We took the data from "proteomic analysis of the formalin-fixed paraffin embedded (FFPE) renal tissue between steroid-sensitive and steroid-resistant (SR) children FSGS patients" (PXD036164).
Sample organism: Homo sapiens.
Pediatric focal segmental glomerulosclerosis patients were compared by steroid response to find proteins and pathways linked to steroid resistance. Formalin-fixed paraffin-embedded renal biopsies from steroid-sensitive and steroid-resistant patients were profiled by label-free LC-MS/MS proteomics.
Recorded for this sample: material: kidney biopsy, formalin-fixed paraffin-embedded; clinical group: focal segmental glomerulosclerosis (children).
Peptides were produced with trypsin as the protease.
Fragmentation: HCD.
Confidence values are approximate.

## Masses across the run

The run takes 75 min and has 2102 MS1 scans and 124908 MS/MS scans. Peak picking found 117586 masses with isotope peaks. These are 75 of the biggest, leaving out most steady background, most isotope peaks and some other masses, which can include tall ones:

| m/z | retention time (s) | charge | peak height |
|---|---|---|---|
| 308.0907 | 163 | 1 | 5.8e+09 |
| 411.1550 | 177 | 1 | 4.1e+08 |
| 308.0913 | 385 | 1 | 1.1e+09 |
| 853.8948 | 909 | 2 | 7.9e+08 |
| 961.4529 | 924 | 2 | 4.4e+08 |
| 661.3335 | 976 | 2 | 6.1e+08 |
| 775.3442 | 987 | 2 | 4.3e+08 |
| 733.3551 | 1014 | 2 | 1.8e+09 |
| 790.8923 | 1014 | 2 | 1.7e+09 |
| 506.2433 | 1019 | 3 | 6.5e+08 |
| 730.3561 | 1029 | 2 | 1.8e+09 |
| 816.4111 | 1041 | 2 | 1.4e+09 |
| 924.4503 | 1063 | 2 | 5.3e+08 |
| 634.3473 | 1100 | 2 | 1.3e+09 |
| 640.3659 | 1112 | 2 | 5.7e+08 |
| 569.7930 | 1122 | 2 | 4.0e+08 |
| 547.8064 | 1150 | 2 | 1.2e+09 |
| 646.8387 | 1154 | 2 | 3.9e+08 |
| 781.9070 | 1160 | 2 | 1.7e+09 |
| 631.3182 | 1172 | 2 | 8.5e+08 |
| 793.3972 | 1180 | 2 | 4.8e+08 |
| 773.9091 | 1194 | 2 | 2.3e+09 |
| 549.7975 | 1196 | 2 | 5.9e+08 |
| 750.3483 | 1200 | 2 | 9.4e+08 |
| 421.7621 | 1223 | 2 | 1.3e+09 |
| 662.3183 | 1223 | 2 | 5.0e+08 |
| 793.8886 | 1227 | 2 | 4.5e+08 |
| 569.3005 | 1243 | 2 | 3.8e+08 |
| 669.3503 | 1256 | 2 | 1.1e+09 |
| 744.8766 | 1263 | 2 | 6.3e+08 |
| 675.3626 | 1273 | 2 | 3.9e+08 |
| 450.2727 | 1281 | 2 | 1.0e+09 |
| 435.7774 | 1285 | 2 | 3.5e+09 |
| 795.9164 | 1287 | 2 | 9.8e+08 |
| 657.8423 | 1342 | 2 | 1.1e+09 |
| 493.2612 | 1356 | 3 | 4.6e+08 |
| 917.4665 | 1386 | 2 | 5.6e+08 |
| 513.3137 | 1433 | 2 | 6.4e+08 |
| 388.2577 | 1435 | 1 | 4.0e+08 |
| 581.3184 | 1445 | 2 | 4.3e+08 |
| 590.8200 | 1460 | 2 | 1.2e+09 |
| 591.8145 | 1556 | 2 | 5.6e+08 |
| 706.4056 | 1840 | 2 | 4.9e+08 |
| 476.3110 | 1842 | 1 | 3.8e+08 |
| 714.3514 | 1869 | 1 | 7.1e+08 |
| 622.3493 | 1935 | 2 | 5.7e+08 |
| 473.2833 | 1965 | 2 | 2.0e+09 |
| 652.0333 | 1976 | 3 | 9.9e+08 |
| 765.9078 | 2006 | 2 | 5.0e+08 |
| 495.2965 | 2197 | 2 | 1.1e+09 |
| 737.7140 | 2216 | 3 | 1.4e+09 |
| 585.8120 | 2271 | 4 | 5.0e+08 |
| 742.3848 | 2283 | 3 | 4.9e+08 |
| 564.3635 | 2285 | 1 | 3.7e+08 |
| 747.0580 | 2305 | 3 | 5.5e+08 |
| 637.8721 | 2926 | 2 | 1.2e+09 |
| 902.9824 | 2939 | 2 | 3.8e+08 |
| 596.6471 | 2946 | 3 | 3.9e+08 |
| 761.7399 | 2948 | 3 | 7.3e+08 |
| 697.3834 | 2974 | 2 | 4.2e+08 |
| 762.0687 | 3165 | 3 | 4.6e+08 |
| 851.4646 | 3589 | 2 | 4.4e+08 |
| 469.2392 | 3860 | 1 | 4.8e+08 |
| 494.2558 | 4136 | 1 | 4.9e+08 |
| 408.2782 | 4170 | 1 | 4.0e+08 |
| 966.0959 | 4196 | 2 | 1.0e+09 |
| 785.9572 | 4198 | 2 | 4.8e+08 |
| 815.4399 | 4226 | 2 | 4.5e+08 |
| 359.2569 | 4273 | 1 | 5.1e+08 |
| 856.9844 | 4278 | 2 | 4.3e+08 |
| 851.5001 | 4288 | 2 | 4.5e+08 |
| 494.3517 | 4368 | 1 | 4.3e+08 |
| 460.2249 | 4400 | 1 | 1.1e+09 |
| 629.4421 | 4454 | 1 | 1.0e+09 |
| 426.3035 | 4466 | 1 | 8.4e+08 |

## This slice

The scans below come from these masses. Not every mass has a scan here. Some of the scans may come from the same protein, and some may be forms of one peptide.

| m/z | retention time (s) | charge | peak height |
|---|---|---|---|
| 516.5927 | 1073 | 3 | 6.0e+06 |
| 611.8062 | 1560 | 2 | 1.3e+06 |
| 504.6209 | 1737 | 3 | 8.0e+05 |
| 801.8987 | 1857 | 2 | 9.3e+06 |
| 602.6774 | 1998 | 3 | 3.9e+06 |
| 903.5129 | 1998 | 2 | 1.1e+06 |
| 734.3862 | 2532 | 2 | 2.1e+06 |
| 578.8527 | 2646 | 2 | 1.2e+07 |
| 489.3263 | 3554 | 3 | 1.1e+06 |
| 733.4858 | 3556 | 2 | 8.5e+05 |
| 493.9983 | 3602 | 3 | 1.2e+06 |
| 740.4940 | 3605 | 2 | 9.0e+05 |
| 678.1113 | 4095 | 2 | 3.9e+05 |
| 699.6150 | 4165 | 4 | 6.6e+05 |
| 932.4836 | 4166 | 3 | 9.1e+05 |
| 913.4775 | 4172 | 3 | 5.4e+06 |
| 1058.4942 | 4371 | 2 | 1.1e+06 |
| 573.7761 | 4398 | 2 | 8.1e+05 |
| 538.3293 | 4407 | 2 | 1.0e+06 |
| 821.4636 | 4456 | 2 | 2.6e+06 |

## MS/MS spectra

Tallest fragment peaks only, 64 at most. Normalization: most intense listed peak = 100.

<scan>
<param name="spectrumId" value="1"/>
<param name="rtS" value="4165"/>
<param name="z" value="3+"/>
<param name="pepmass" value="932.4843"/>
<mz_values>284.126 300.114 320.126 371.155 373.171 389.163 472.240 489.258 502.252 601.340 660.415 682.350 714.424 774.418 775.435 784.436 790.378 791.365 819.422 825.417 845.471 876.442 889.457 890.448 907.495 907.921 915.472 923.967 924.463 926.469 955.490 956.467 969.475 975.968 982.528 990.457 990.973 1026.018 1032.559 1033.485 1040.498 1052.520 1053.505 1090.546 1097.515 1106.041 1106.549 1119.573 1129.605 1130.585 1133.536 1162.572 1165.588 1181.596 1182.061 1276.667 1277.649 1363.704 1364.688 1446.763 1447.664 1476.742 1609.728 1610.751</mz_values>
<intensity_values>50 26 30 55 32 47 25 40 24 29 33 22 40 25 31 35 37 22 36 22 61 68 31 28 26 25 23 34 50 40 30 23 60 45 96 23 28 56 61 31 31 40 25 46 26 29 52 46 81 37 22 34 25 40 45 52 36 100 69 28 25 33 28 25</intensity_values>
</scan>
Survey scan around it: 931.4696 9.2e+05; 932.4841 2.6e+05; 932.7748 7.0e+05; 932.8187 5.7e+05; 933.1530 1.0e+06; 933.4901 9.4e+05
Interpreted peaks: y6 at 660.415, y7 +D at 775.435, y9 +WA at 1032.559, y10 +S at 1119.573, y18++ at 975.968, y20++ +FL at 1106.041, y21++ +I at 1162.572, y25+++ at 889.457, b4 at 373.171, b5 +V at 472.240, b8 +IFL at 845.471, b9 +H at 982.528, y20-NH3++ at 1097.515, b3-H2O at 284.126, parent-H2O+++ at 926.469, y20++ iso1 at 1106.549
Candidates, best first:
#1 ETAAVIFLHGLGDTGH[+57.0215]SWADALSTIR | 0.25
#2 ETAAVIFLH[+57.0215]GLGDTGHSWADALSTIR | 0.10

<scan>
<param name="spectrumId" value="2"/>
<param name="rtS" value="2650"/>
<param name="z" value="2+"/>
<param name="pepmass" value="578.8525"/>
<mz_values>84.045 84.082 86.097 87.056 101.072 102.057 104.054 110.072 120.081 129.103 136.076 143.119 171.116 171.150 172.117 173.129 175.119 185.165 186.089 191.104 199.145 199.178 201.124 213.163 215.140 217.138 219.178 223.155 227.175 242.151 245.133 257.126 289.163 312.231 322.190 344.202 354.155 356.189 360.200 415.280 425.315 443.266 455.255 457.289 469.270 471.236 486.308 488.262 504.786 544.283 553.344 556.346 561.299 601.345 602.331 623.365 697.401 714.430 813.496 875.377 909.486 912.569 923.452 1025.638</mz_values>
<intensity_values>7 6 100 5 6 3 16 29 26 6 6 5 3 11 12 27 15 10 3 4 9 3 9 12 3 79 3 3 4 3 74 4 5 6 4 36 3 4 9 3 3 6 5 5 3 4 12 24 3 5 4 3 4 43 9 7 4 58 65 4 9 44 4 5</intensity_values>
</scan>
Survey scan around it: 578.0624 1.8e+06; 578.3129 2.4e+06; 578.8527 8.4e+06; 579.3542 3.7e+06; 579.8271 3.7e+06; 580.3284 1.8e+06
Interpreted peaks: y1 +R at 175.119, y2 +N at 289.163, y3 +A at 360.200, y4 +Q at 488.262, y5 +L at 601.345, y6 +L at 714.430, y7 +V at 813.496, y8 +V at 912.569, y9 +L at 1025.638, b2 +ML at 245.133, b3 +V at 344.202, b4 +V at 443.266, b5 +L at 556.346, y4-NH3 at 471.236, y6-NH3 at 697.401, a2 at 217.138, int(VV-CO) at 171.150, int(AN) at 186.089, int(VV) at 199.145, int(LL) at 227.175, int(LQ) at 242.151, int(LVV) at 312.231, int(LVVL) at 425.315, Q-NH3 immonium at 84.045, L/I immonium at 86.097, N immonium at 87.056, Q immonium at 101.072, M immonium at 104.054
Candidates, best first:
#1 MLVVLLQANR | 0.99

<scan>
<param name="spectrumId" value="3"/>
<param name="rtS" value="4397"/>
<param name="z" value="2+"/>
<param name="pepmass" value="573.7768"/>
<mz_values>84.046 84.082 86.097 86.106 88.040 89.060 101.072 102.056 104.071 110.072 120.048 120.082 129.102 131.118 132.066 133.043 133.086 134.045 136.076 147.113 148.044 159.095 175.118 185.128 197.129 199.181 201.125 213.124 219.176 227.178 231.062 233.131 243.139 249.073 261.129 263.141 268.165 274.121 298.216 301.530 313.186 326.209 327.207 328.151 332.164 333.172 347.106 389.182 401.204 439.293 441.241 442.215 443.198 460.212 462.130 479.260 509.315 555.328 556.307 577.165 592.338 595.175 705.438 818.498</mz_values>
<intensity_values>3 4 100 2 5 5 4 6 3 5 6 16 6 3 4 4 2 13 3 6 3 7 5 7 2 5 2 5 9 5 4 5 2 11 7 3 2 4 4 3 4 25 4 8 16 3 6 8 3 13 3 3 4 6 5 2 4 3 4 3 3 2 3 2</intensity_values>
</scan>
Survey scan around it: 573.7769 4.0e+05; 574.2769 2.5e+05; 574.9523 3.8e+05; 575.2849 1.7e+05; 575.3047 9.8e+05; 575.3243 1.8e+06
Interpreted peaks: y1 +D at 134.045, y2 +D at 249.073, y5 +C[+57.0215]GE at 595.175, b2 +[+27.9949]-AL at 213.124, b3 +L at 326.209, b4 +L at 439.293, y2-H2O at 231.062, a2 at 185.128, a3 at 298.216, int(LL-CO) at 199.181, int(LL) at 227.178, int(LC[+57.0215]) at 274.121, int(C[+57.0215]GE) at 347.106, int(C[+57.0215]GED) at 462.130, E-H2O immonium at 84.046, L/I immonium at 86.097, D immonium at 88.040, E immonium at 102.056, C(cam) immonium at 133.043
Candidates, best first:
#1 [+27.9949]-ALLLLC[+57.0215]GEDD | 0.90

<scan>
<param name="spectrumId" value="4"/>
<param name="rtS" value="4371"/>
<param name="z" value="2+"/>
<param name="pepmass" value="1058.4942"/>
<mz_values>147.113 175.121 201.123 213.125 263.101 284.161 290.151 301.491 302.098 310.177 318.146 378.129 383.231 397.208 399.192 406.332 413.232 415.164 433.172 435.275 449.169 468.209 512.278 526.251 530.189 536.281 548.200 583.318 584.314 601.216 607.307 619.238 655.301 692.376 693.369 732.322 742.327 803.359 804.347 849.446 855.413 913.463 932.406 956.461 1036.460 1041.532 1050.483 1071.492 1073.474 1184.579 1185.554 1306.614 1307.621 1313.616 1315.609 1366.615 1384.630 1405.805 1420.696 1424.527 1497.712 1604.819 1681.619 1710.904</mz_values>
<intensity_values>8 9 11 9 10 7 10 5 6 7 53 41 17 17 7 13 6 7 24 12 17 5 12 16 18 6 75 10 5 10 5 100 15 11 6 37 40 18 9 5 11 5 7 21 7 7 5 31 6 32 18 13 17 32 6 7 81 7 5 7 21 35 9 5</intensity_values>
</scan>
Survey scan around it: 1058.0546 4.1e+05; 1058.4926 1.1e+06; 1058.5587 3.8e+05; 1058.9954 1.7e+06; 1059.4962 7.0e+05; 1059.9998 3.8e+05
Interpreted peaks: y1 +K at 147.113, y2 +Y at 310.177, y3 +S at 397.208, y4 +E at 526.251, y5 +E at 655.301, y6 +S at 742.327, y7 +L at 855.413, y8 +T at 956.461, y9 +D at 1071.492, y10 +L at 1184.579, y11 +E at 1313.616, b3 +[+27.9949]-AAF at 318.146, b4 +D at 433.172, b5 +D at 548.200, b6 +A at 619.238, b7 +I at 732.322, b8 +A at 803.359, b9 +E at 932.406, b4-H2O at 415.164, b5-H2O at 530.189, a3 at 290.151, int(LS) at 201.123, int(FD) at 263.101, int(DDA) at 302.098, int(FDD) at 378.129, int(AFDD) at 449.169
Candidates, best first:
#1 [+27.9949]-AAFDDAIAELDTLSEESYK | 0.85

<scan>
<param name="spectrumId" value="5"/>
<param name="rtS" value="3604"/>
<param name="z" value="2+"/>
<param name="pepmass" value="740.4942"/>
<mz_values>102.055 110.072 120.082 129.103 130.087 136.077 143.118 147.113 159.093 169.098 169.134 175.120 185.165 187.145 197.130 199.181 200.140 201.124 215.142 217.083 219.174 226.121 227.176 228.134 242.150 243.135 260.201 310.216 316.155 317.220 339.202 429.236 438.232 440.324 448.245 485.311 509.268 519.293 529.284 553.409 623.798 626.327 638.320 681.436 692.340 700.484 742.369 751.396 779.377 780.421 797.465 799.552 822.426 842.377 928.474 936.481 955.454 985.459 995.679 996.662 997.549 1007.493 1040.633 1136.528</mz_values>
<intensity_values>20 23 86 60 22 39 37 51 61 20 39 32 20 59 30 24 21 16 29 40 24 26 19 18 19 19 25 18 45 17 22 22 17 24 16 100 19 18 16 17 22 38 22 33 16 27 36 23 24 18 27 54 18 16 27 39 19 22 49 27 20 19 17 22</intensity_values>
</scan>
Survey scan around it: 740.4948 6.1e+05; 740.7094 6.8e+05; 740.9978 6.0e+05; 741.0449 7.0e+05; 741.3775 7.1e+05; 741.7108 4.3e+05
Interpreted peaks: y1 +K at 147.113, y2 +L at 260.201, y4 +PQ at 485.311, y6 +PV at 681.436, y9 +IFV at 1040.633, b4 at 440.324, b5 +I at 553.409, b6 +F at 700.484, b7 +V at 799.552, b9 +PV at 995.679, y1-H2O at 129.103, y1-NH3 at 130.087, b2-NH3 at 197.130, b3-NH3 at 310.216, F immonium at 120.082
Candidates, best first:
#1 K[+14.0157]AIIIFVPVPQLK | 0.90

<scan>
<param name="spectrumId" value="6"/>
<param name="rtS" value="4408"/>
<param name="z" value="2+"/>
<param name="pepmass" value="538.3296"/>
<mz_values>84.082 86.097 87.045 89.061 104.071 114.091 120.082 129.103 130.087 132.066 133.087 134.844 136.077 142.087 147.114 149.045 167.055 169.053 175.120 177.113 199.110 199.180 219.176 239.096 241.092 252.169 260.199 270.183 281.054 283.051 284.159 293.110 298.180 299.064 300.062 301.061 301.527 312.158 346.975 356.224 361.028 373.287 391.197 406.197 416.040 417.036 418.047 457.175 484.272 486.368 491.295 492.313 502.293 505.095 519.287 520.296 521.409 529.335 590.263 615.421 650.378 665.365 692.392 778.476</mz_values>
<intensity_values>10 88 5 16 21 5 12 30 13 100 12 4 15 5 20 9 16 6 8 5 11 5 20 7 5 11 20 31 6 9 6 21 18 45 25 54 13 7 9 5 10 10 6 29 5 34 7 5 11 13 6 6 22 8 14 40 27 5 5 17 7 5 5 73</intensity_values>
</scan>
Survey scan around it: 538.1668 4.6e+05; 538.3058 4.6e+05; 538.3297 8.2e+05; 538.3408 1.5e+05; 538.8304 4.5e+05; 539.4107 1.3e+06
Interpreted peaks: y1 +K at 147.114, y2 +L at 260.199, y3 +L at 373.287, y4 +L at 486.368, y6 +YE at 778.476, b1 +[+27.9949]-L at 142.087, b2 +G at 199.110, b3 +V at 298.180, y1-H2O at 129.103, y1-NH3 at 130.087, a1 at 114.091, a3 at 270.183, int(YEL) at 406.197, int(YELL) at 519.287, K-NH3 immonium at 84.082, L/I immonium at 86.097, Y immonium at 136.077
Candidates, best first:
#1 [+27.9949]-LGVYELLLK | 0.85

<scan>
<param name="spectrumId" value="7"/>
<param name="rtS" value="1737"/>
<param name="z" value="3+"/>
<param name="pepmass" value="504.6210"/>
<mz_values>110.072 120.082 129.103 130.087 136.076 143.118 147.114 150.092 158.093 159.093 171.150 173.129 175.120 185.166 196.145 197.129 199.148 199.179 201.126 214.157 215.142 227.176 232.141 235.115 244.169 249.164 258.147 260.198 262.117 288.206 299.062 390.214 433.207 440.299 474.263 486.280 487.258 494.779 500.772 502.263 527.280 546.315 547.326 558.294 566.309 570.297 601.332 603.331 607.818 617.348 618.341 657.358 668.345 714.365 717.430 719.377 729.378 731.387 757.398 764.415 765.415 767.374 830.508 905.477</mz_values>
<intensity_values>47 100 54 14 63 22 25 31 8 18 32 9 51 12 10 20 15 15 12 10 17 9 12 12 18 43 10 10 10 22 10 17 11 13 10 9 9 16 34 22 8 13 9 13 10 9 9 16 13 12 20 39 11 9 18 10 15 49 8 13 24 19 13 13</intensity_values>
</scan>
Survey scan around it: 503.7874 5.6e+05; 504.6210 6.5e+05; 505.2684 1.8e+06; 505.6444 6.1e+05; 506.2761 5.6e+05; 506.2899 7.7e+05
Interpreted peaks: y1 +R at 175.120, y2 +G at 232.141, y4 +LE at 474.263, y6 +PW at 757.398, y8++ +SR at 500.772, y9++ +D at 558.294, y10++ +V at 607.818, y11++ +V at 657.358, b2 +VV at 199.148, y1-NH3 at 158.093, a2 at 171.150, W immonium at 159.093
Candidates, best first:
#1 VVVVDSRPWLEGR | 0.99

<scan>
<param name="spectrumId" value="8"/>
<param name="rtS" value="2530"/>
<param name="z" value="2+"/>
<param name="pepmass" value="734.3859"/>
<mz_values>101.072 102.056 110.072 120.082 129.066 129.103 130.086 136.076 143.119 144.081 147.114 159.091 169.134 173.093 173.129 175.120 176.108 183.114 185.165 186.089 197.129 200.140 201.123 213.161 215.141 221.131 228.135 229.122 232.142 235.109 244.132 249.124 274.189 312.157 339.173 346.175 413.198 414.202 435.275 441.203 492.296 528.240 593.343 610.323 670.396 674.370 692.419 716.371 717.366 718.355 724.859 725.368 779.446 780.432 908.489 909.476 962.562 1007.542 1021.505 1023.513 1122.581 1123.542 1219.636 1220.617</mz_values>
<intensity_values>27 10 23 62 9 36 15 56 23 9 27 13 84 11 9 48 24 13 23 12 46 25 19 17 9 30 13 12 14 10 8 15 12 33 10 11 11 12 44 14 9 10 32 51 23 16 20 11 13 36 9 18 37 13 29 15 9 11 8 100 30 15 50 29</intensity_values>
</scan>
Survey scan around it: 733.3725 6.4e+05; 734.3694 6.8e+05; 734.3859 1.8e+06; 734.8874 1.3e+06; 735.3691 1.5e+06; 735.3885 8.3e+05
Interpreted peaks: y1 +R at 175.120, y2 +G at 232.142, y4 +FI at 492.296, y5 +T at 593.343, y6 +V at 692.419, y7 +S at 779.446, y8 +E at 908.489, y9 +D at 1023.513, y10 +V at 1122.581, y11 +P at 1219.636, y11++ at 610.323, b2 +FT at 249.124, b3 +P at 346.175, b10 at 1123.542, a2 at 221.131, int(PVD) at 312.157, int(PVDE) at 441.203, E immonium at 102.056, F immonium at 120.082
Candidates, best first:
#1 FTPVDESVTFIGR | 0.99

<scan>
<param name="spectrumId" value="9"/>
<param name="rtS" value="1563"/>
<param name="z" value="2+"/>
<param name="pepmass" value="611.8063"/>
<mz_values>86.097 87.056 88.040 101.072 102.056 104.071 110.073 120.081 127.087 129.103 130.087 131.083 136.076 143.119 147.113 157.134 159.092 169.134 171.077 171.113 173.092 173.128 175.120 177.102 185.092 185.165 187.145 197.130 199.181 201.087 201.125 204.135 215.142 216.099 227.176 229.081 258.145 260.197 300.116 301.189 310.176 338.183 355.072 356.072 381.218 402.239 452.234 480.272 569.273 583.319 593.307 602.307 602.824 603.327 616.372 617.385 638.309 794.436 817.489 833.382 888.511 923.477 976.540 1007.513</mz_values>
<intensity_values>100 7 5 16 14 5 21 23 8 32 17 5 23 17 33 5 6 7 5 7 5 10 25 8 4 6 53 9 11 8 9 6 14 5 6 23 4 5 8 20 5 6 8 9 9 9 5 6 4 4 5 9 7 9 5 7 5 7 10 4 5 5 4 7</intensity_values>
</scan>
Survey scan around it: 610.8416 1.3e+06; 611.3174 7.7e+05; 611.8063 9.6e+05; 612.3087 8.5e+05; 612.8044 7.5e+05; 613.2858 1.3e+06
Interpreted peaks: y1 +K at 147.113, y2 +Y at 310.176, y3 +A at 381.218, y4 +V at 480.272, y7 +NSL at 794.436, y8 +E at 923.477, b2 +[+27.9949]-EA at 229.081, b3 +A at 300.116, y1-H2O at 129.103, y1-NH3 at 130.087, a2 at 201.087, L/I immonium at 86.097, N immonium at 87.056, E immonium at 102.056, Y immonium at 136.076
Candidates, best first:
#1 [+27.9949]-EAAENSLVAYK | 0.90

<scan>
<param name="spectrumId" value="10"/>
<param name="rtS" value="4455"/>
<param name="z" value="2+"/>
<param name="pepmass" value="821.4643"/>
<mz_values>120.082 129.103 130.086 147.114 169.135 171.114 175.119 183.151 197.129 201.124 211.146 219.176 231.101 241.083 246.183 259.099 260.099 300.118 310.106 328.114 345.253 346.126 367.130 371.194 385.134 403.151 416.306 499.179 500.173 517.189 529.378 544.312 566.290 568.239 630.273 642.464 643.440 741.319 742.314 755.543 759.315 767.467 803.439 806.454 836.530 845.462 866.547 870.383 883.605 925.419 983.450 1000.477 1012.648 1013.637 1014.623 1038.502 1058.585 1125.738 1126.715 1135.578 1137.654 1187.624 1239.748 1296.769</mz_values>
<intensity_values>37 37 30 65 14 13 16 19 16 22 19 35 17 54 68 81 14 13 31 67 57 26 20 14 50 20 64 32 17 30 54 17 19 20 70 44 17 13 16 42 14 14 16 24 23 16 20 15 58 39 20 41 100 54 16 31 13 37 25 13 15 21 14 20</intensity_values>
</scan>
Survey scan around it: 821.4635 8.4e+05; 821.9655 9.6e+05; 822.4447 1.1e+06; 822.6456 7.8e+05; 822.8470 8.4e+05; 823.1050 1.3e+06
Interpreted peaks: y1 +K at 147.114, y2 +V at 246.183, y3 +V at 345.253, y5 +LA at 529.378, y6 +L at 642.464, y7 +L at 755.543, y8 +Q at 883.605, y9 +E at 1012.648, y10 +L at 1125.738, y11 +N at 1239.748, y12 +G at 1296.769, b3 +[+27.9949]-ETS at 346.126, b4 +G at 403.151, b5 +N at 517.189, b6 +L at 630.273, b7 +E at 759.315, b9 +QL at 1000.477, y1-H2O at 129.103, y1-NH3 at 130.086, b2-H2O at 241.083, b3-H2O at 328.114, b4-H2O at 385.134, b5-H2O at 499.179, b5-NH3 at 500.173, b7-H2O at 741.319, b9-NH3 at 983.450, a2 at 231.101, int(AV) at 171.114, int(LEQ) at 371.194
Candidates, best first:
#1 [+27.9949]-ETSGNLEQLLLAVVK | 0.90

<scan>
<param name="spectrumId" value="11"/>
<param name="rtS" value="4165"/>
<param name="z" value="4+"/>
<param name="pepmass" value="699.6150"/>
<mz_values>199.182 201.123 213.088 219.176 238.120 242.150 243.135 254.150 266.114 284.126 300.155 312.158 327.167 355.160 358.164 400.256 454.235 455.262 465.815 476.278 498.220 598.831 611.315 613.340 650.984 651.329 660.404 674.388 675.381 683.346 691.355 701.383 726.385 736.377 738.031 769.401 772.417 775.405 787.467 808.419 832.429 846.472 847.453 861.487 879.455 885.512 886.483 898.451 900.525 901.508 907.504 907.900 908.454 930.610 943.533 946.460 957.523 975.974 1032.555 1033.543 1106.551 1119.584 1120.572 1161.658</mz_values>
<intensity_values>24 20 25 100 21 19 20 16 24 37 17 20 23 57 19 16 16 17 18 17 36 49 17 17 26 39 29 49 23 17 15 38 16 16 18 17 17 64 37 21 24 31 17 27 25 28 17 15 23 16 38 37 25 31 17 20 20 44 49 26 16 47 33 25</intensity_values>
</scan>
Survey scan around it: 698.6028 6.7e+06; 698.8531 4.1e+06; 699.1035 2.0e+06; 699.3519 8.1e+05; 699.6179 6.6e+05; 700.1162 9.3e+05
Interpreted peaks: y4 at 476.278, y6 +AL at 660.404, y8 +AD at 846.472, y9 +W at 1032.555, y10 +S at 1119.584, y13++ +TGH[+57.0215] at 736.377, y18++ at 975.974, y18+++ at 650.984, y21+++ +IFL at 775.405, y22+++ +V at 808.419, y17-H2O++ at 898.451, b2-H2O at 213.088, b3-H2O at 284.126, b4-H2O at 355.160, b5-H2O at 454.235, int(AAV) at 242.150, int(DAL) at 300.155
Candidates, best first:
#1 ETAAVIFLHGLGDTGH[+57.0215]SWADALSTIR | 0.30
#2 ETAAVIFLH[+57.0215]GLGDTGHSWADALSTIR | 0.05

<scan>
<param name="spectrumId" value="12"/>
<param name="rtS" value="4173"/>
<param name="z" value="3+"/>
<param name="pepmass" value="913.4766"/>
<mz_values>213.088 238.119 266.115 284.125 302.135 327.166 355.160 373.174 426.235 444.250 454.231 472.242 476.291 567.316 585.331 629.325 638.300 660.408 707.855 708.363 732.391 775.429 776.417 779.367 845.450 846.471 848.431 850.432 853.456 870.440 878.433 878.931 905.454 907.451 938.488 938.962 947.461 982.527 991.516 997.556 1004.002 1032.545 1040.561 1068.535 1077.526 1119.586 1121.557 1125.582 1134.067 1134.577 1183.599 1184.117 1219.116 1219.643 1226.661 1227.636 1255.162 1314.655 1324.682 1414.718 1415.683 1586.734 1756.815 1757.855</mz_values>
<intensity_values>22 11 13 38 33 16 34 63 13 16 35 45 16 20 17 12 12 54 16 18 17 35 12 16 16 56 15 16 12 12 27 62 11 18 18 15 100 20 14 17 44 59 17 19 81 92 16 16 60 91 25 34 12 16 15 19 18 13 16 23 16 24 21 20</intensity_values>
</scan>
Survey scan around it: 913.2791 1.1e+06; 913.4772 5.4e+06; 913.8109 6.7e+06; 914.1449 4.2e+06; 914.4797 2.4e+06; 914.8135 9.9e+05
Interpreted peaks: y4 at 476.291, y6 +AL at 660.408, y7 +D at 775.429, y8 +A at 846.471, y9 +W at 1032.545, y10 +S at 1119.586, y13 +TGH at 1414.718, y13++ at 707.855, y15 +GD at 1586.734, y16++ +L at 850.432, y17++ +G at 878.931, y18++ +H at 947.461, y19++ +L at 1004.002, y20++ +F at 1077.526, y21++ +I at 1134.067, y22++ +V at 1183.599, y23++ +A at 1219.116, b3 +ETA at 302.135, b4 +A at 373.174, b5 +V at 472.242, b6 +I at 585.331, b7 +F at 732.391, b9 +LH at 982.527, b13 at 1324.682, y18-NH3++ at 938.962, y20-H2O++ at 1068.535, y21-NH3++ at 1125.582, b2-H2O at 213.088, b3-H2O at 284.125, b4-H2O at 355.160, b5-H2O at 454.231, b6-H2O at 567.316, parent-H2O+++ at 907.451, y13++ iso1 at 708.363, y21++ iso1 at 1134.577
Candidates, best first:
#1 ETAAVIFLHGLGDTGHSWADALSTIR | 0.99

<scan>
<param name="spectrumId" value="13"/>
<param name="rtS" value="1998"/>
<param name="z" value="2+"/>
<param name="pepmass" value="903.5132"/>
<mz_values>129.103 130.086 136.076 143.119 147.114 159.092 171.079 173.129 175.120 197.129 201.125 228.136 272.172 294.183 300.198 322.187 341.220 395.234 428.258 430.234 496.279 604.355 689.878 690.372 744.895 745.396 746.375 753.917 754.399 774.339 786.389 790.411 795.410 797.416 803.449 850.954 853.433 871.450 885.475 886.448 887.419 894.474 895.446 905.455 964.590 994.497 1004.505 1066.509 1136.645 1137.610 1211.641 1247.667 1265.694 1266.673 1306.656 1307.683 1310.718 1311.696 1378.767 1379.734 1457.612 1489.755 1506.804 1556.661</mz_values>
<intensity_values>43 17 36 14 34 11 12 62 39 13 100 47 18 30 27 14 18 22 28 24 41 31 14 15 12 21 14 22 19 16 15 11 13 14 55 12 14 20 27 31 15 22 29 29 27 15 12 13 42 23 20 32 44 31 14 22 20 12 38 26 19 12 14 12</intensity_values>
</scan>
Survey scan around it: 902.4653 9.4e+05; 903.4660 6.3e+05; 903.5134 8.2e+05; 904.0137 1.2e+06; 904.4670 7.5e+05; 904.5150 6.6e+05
Interpreted peaks: y1 +K at 147.114, y2 +F at 294.183, y3 +T at 395.234, y4 +T at 496.279, y8 at 964.590, y10 +GD at 1136.645, y11 +E at 1265.694, y12 +L at 1378.767, y12++ at 689.878, y13 +Q at 1506.804, y13++ at 753.917, y14++ +V at 803.449, b2 +TV at 201.125, b3 +V at 300.198, b4 +Q at 428.258, b11 at 1211.641, b12 +V at 1310.718, y1-H2O at 129.103, y1-NH3 at 130.086, y11-H2O at 1247.667, y13-H2O++ at 744.895, y13-NH3++ at 745.396, a2 at 173.129, int(VQ) at 228.136, int(VQL) at 341.220
Candidates, best first:
#1 TVVQLEGDNK[+14.0157]LVTTFK | 0.85

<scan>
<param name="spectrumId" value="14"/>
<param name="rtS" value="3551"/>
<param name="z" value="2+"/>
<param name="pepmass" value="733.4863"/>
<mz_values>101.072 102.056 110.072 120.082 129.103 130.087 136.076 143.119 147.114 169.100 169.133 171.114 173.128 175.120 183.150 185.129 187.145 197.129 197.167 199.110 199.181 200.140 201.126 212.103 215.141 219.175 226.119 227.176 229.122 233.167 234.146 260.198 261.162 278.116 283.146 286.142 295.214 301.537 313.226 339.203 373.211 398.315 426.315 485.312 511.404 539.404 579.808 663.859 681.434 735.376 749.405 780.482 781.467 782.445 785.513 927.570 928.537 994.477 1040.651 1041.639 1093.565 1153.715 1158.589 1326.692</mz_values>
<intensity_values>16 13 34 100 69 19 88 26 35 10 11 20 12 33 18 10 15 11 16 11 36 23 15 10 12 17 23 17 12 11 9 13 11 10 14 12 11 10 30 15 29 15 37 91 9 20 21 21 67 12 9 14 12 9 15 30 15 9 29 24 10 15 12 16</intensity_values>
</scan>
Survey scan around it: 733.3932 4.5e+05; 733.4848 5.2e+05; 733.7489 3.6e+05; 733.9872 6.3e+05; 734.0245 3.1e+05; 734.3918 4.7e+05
Against scan 5, this peptide measures about 14.02 Da lighter. Shared peaks include scan 5's y1, y2, y4, y6 and y9. Shifted by that mass: scan 5's b4 to 426.315.
Interpreted peaks: y1 +K at 147.114, y2 +L at 260.198, y4 +PQ at 485.312, y6 +PV at 681.434, y8 +FV at 927.570, y9 +I at 1040.651, b2 +KA at 200.140, b3 +I at 313.226, b4 +I at 426.315, y1-H2O at 129.103, y1-NH3 at 130.087, b3-H2O at 295.214, a4 at 398.315, int(PQL) at 339.203, Q immonium at 101.072, F immonium at 120.082
Candidates, best first:
#1 KAIIIFVPVPQLK | 0.99

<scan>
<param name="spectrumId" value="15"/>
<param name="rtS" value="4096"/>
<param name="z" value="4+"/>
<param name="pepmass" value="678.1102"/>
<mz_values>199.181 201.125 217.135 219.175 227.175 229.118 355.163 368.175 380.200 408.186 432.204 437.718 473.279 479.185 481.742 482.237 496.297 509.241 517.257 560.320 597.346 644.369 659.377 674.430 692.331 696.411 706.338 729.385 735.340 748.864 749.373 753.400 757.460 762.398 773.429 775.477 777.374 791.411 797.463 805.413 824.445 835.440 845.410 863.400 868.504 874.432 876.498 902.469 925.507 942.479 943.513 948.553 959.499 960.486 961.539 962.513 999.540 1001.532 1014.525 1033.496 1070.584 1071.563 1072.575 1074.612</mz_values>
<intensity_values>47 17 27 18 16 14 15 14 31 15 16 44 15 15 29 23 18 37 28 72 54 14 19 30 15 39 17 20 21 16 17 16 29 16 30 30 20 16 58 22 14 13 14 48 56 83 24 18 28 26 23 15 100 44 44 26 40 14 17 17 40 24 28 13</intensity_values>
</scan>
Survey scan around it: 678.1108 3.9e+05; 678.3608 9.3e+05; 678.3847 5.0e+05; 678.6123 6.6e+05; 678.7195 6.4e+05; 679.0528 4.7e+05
Interpreted peaks: no assignments
Candidates, best first: not identified

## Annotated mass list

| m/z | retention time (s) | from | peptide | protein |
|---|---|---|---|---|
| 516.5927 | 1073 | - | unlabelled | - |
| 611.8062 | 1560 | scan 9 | [+27.9949]-EAAENSLVAYK | YWHAE |
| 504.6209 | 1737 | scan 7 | VVVVDSRPWLEGR | EIF2B4 |
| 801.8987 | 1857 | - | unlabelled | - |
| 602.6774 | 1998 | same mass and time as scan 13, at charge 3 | TVVQLEGDNK[+14.0157]LVTTFK | FABP1 (or a close relative) |
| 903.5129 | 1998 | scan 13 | TVVQLEGDNK[+14.0157]LVTTFK | FABP1 (or a close relative) |
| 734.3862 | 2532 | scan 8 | FTPVDESVTFIGR | WASHC5 |
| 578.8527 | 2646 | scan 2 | MLVVLLQANR | ANXA5 |
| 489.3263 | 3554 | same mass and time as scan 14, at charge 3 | KAIIIFVPVPQLK | RPS7 |
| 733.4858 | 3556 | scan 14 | KAIIIFVPVPQLK | RPS7 |
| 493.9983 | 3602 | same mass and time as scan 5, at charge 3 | K[+14.0157]AIIIFVPVPQLK | RPS7 |
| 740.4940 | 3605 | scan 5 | K[+14.0157]AIIIFVPVPQLK | RPS7 |
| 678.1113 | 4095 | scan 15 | unlabelled | - |
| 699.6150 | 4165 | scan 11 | ETAAVIFLHGLGDTGH[+57.0215]SWADALSTIR (only a guess) | LYPLA2, if the peptide is right |
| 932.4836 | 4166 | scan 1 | ETAAVIFLHGLGDTGH[+57.0215]SWADALSTIR (only a guess) | LYPLA2, if the peptide is right |
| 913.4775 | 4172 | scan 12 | ETAAVIFLHGLGDTGHSWADALSTIR | LYPLA2 |
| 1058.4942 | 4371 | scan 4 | [+27.9949]-AAFDDAIAELDTLSEESYK | YWHAE |
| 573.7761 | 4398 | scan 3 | [+27.9949]-ALLLLC[+57.0215]GEDD | ANXA5 |
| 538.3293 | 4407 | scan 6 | [+27.9949]-LGVYELLLK | ITIH4 |
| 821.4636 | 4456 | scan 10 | [+27.9949]-ETSGNLEQLLLAVVK | ANXA5 |

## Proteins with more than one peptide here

- Scans 2, 3 and 10: 3 peptides of Annexin A5 (ANXA5, P08758). These scans cover residues 152-161, 228-242 and 311-320 of its 320 residues.
- Scans 4 and 9: 2 peptides of 14-3-3 protein epsilon (YWHAE, P62258). These scans cover residues 143-153 and 197-215 of its 255 residues.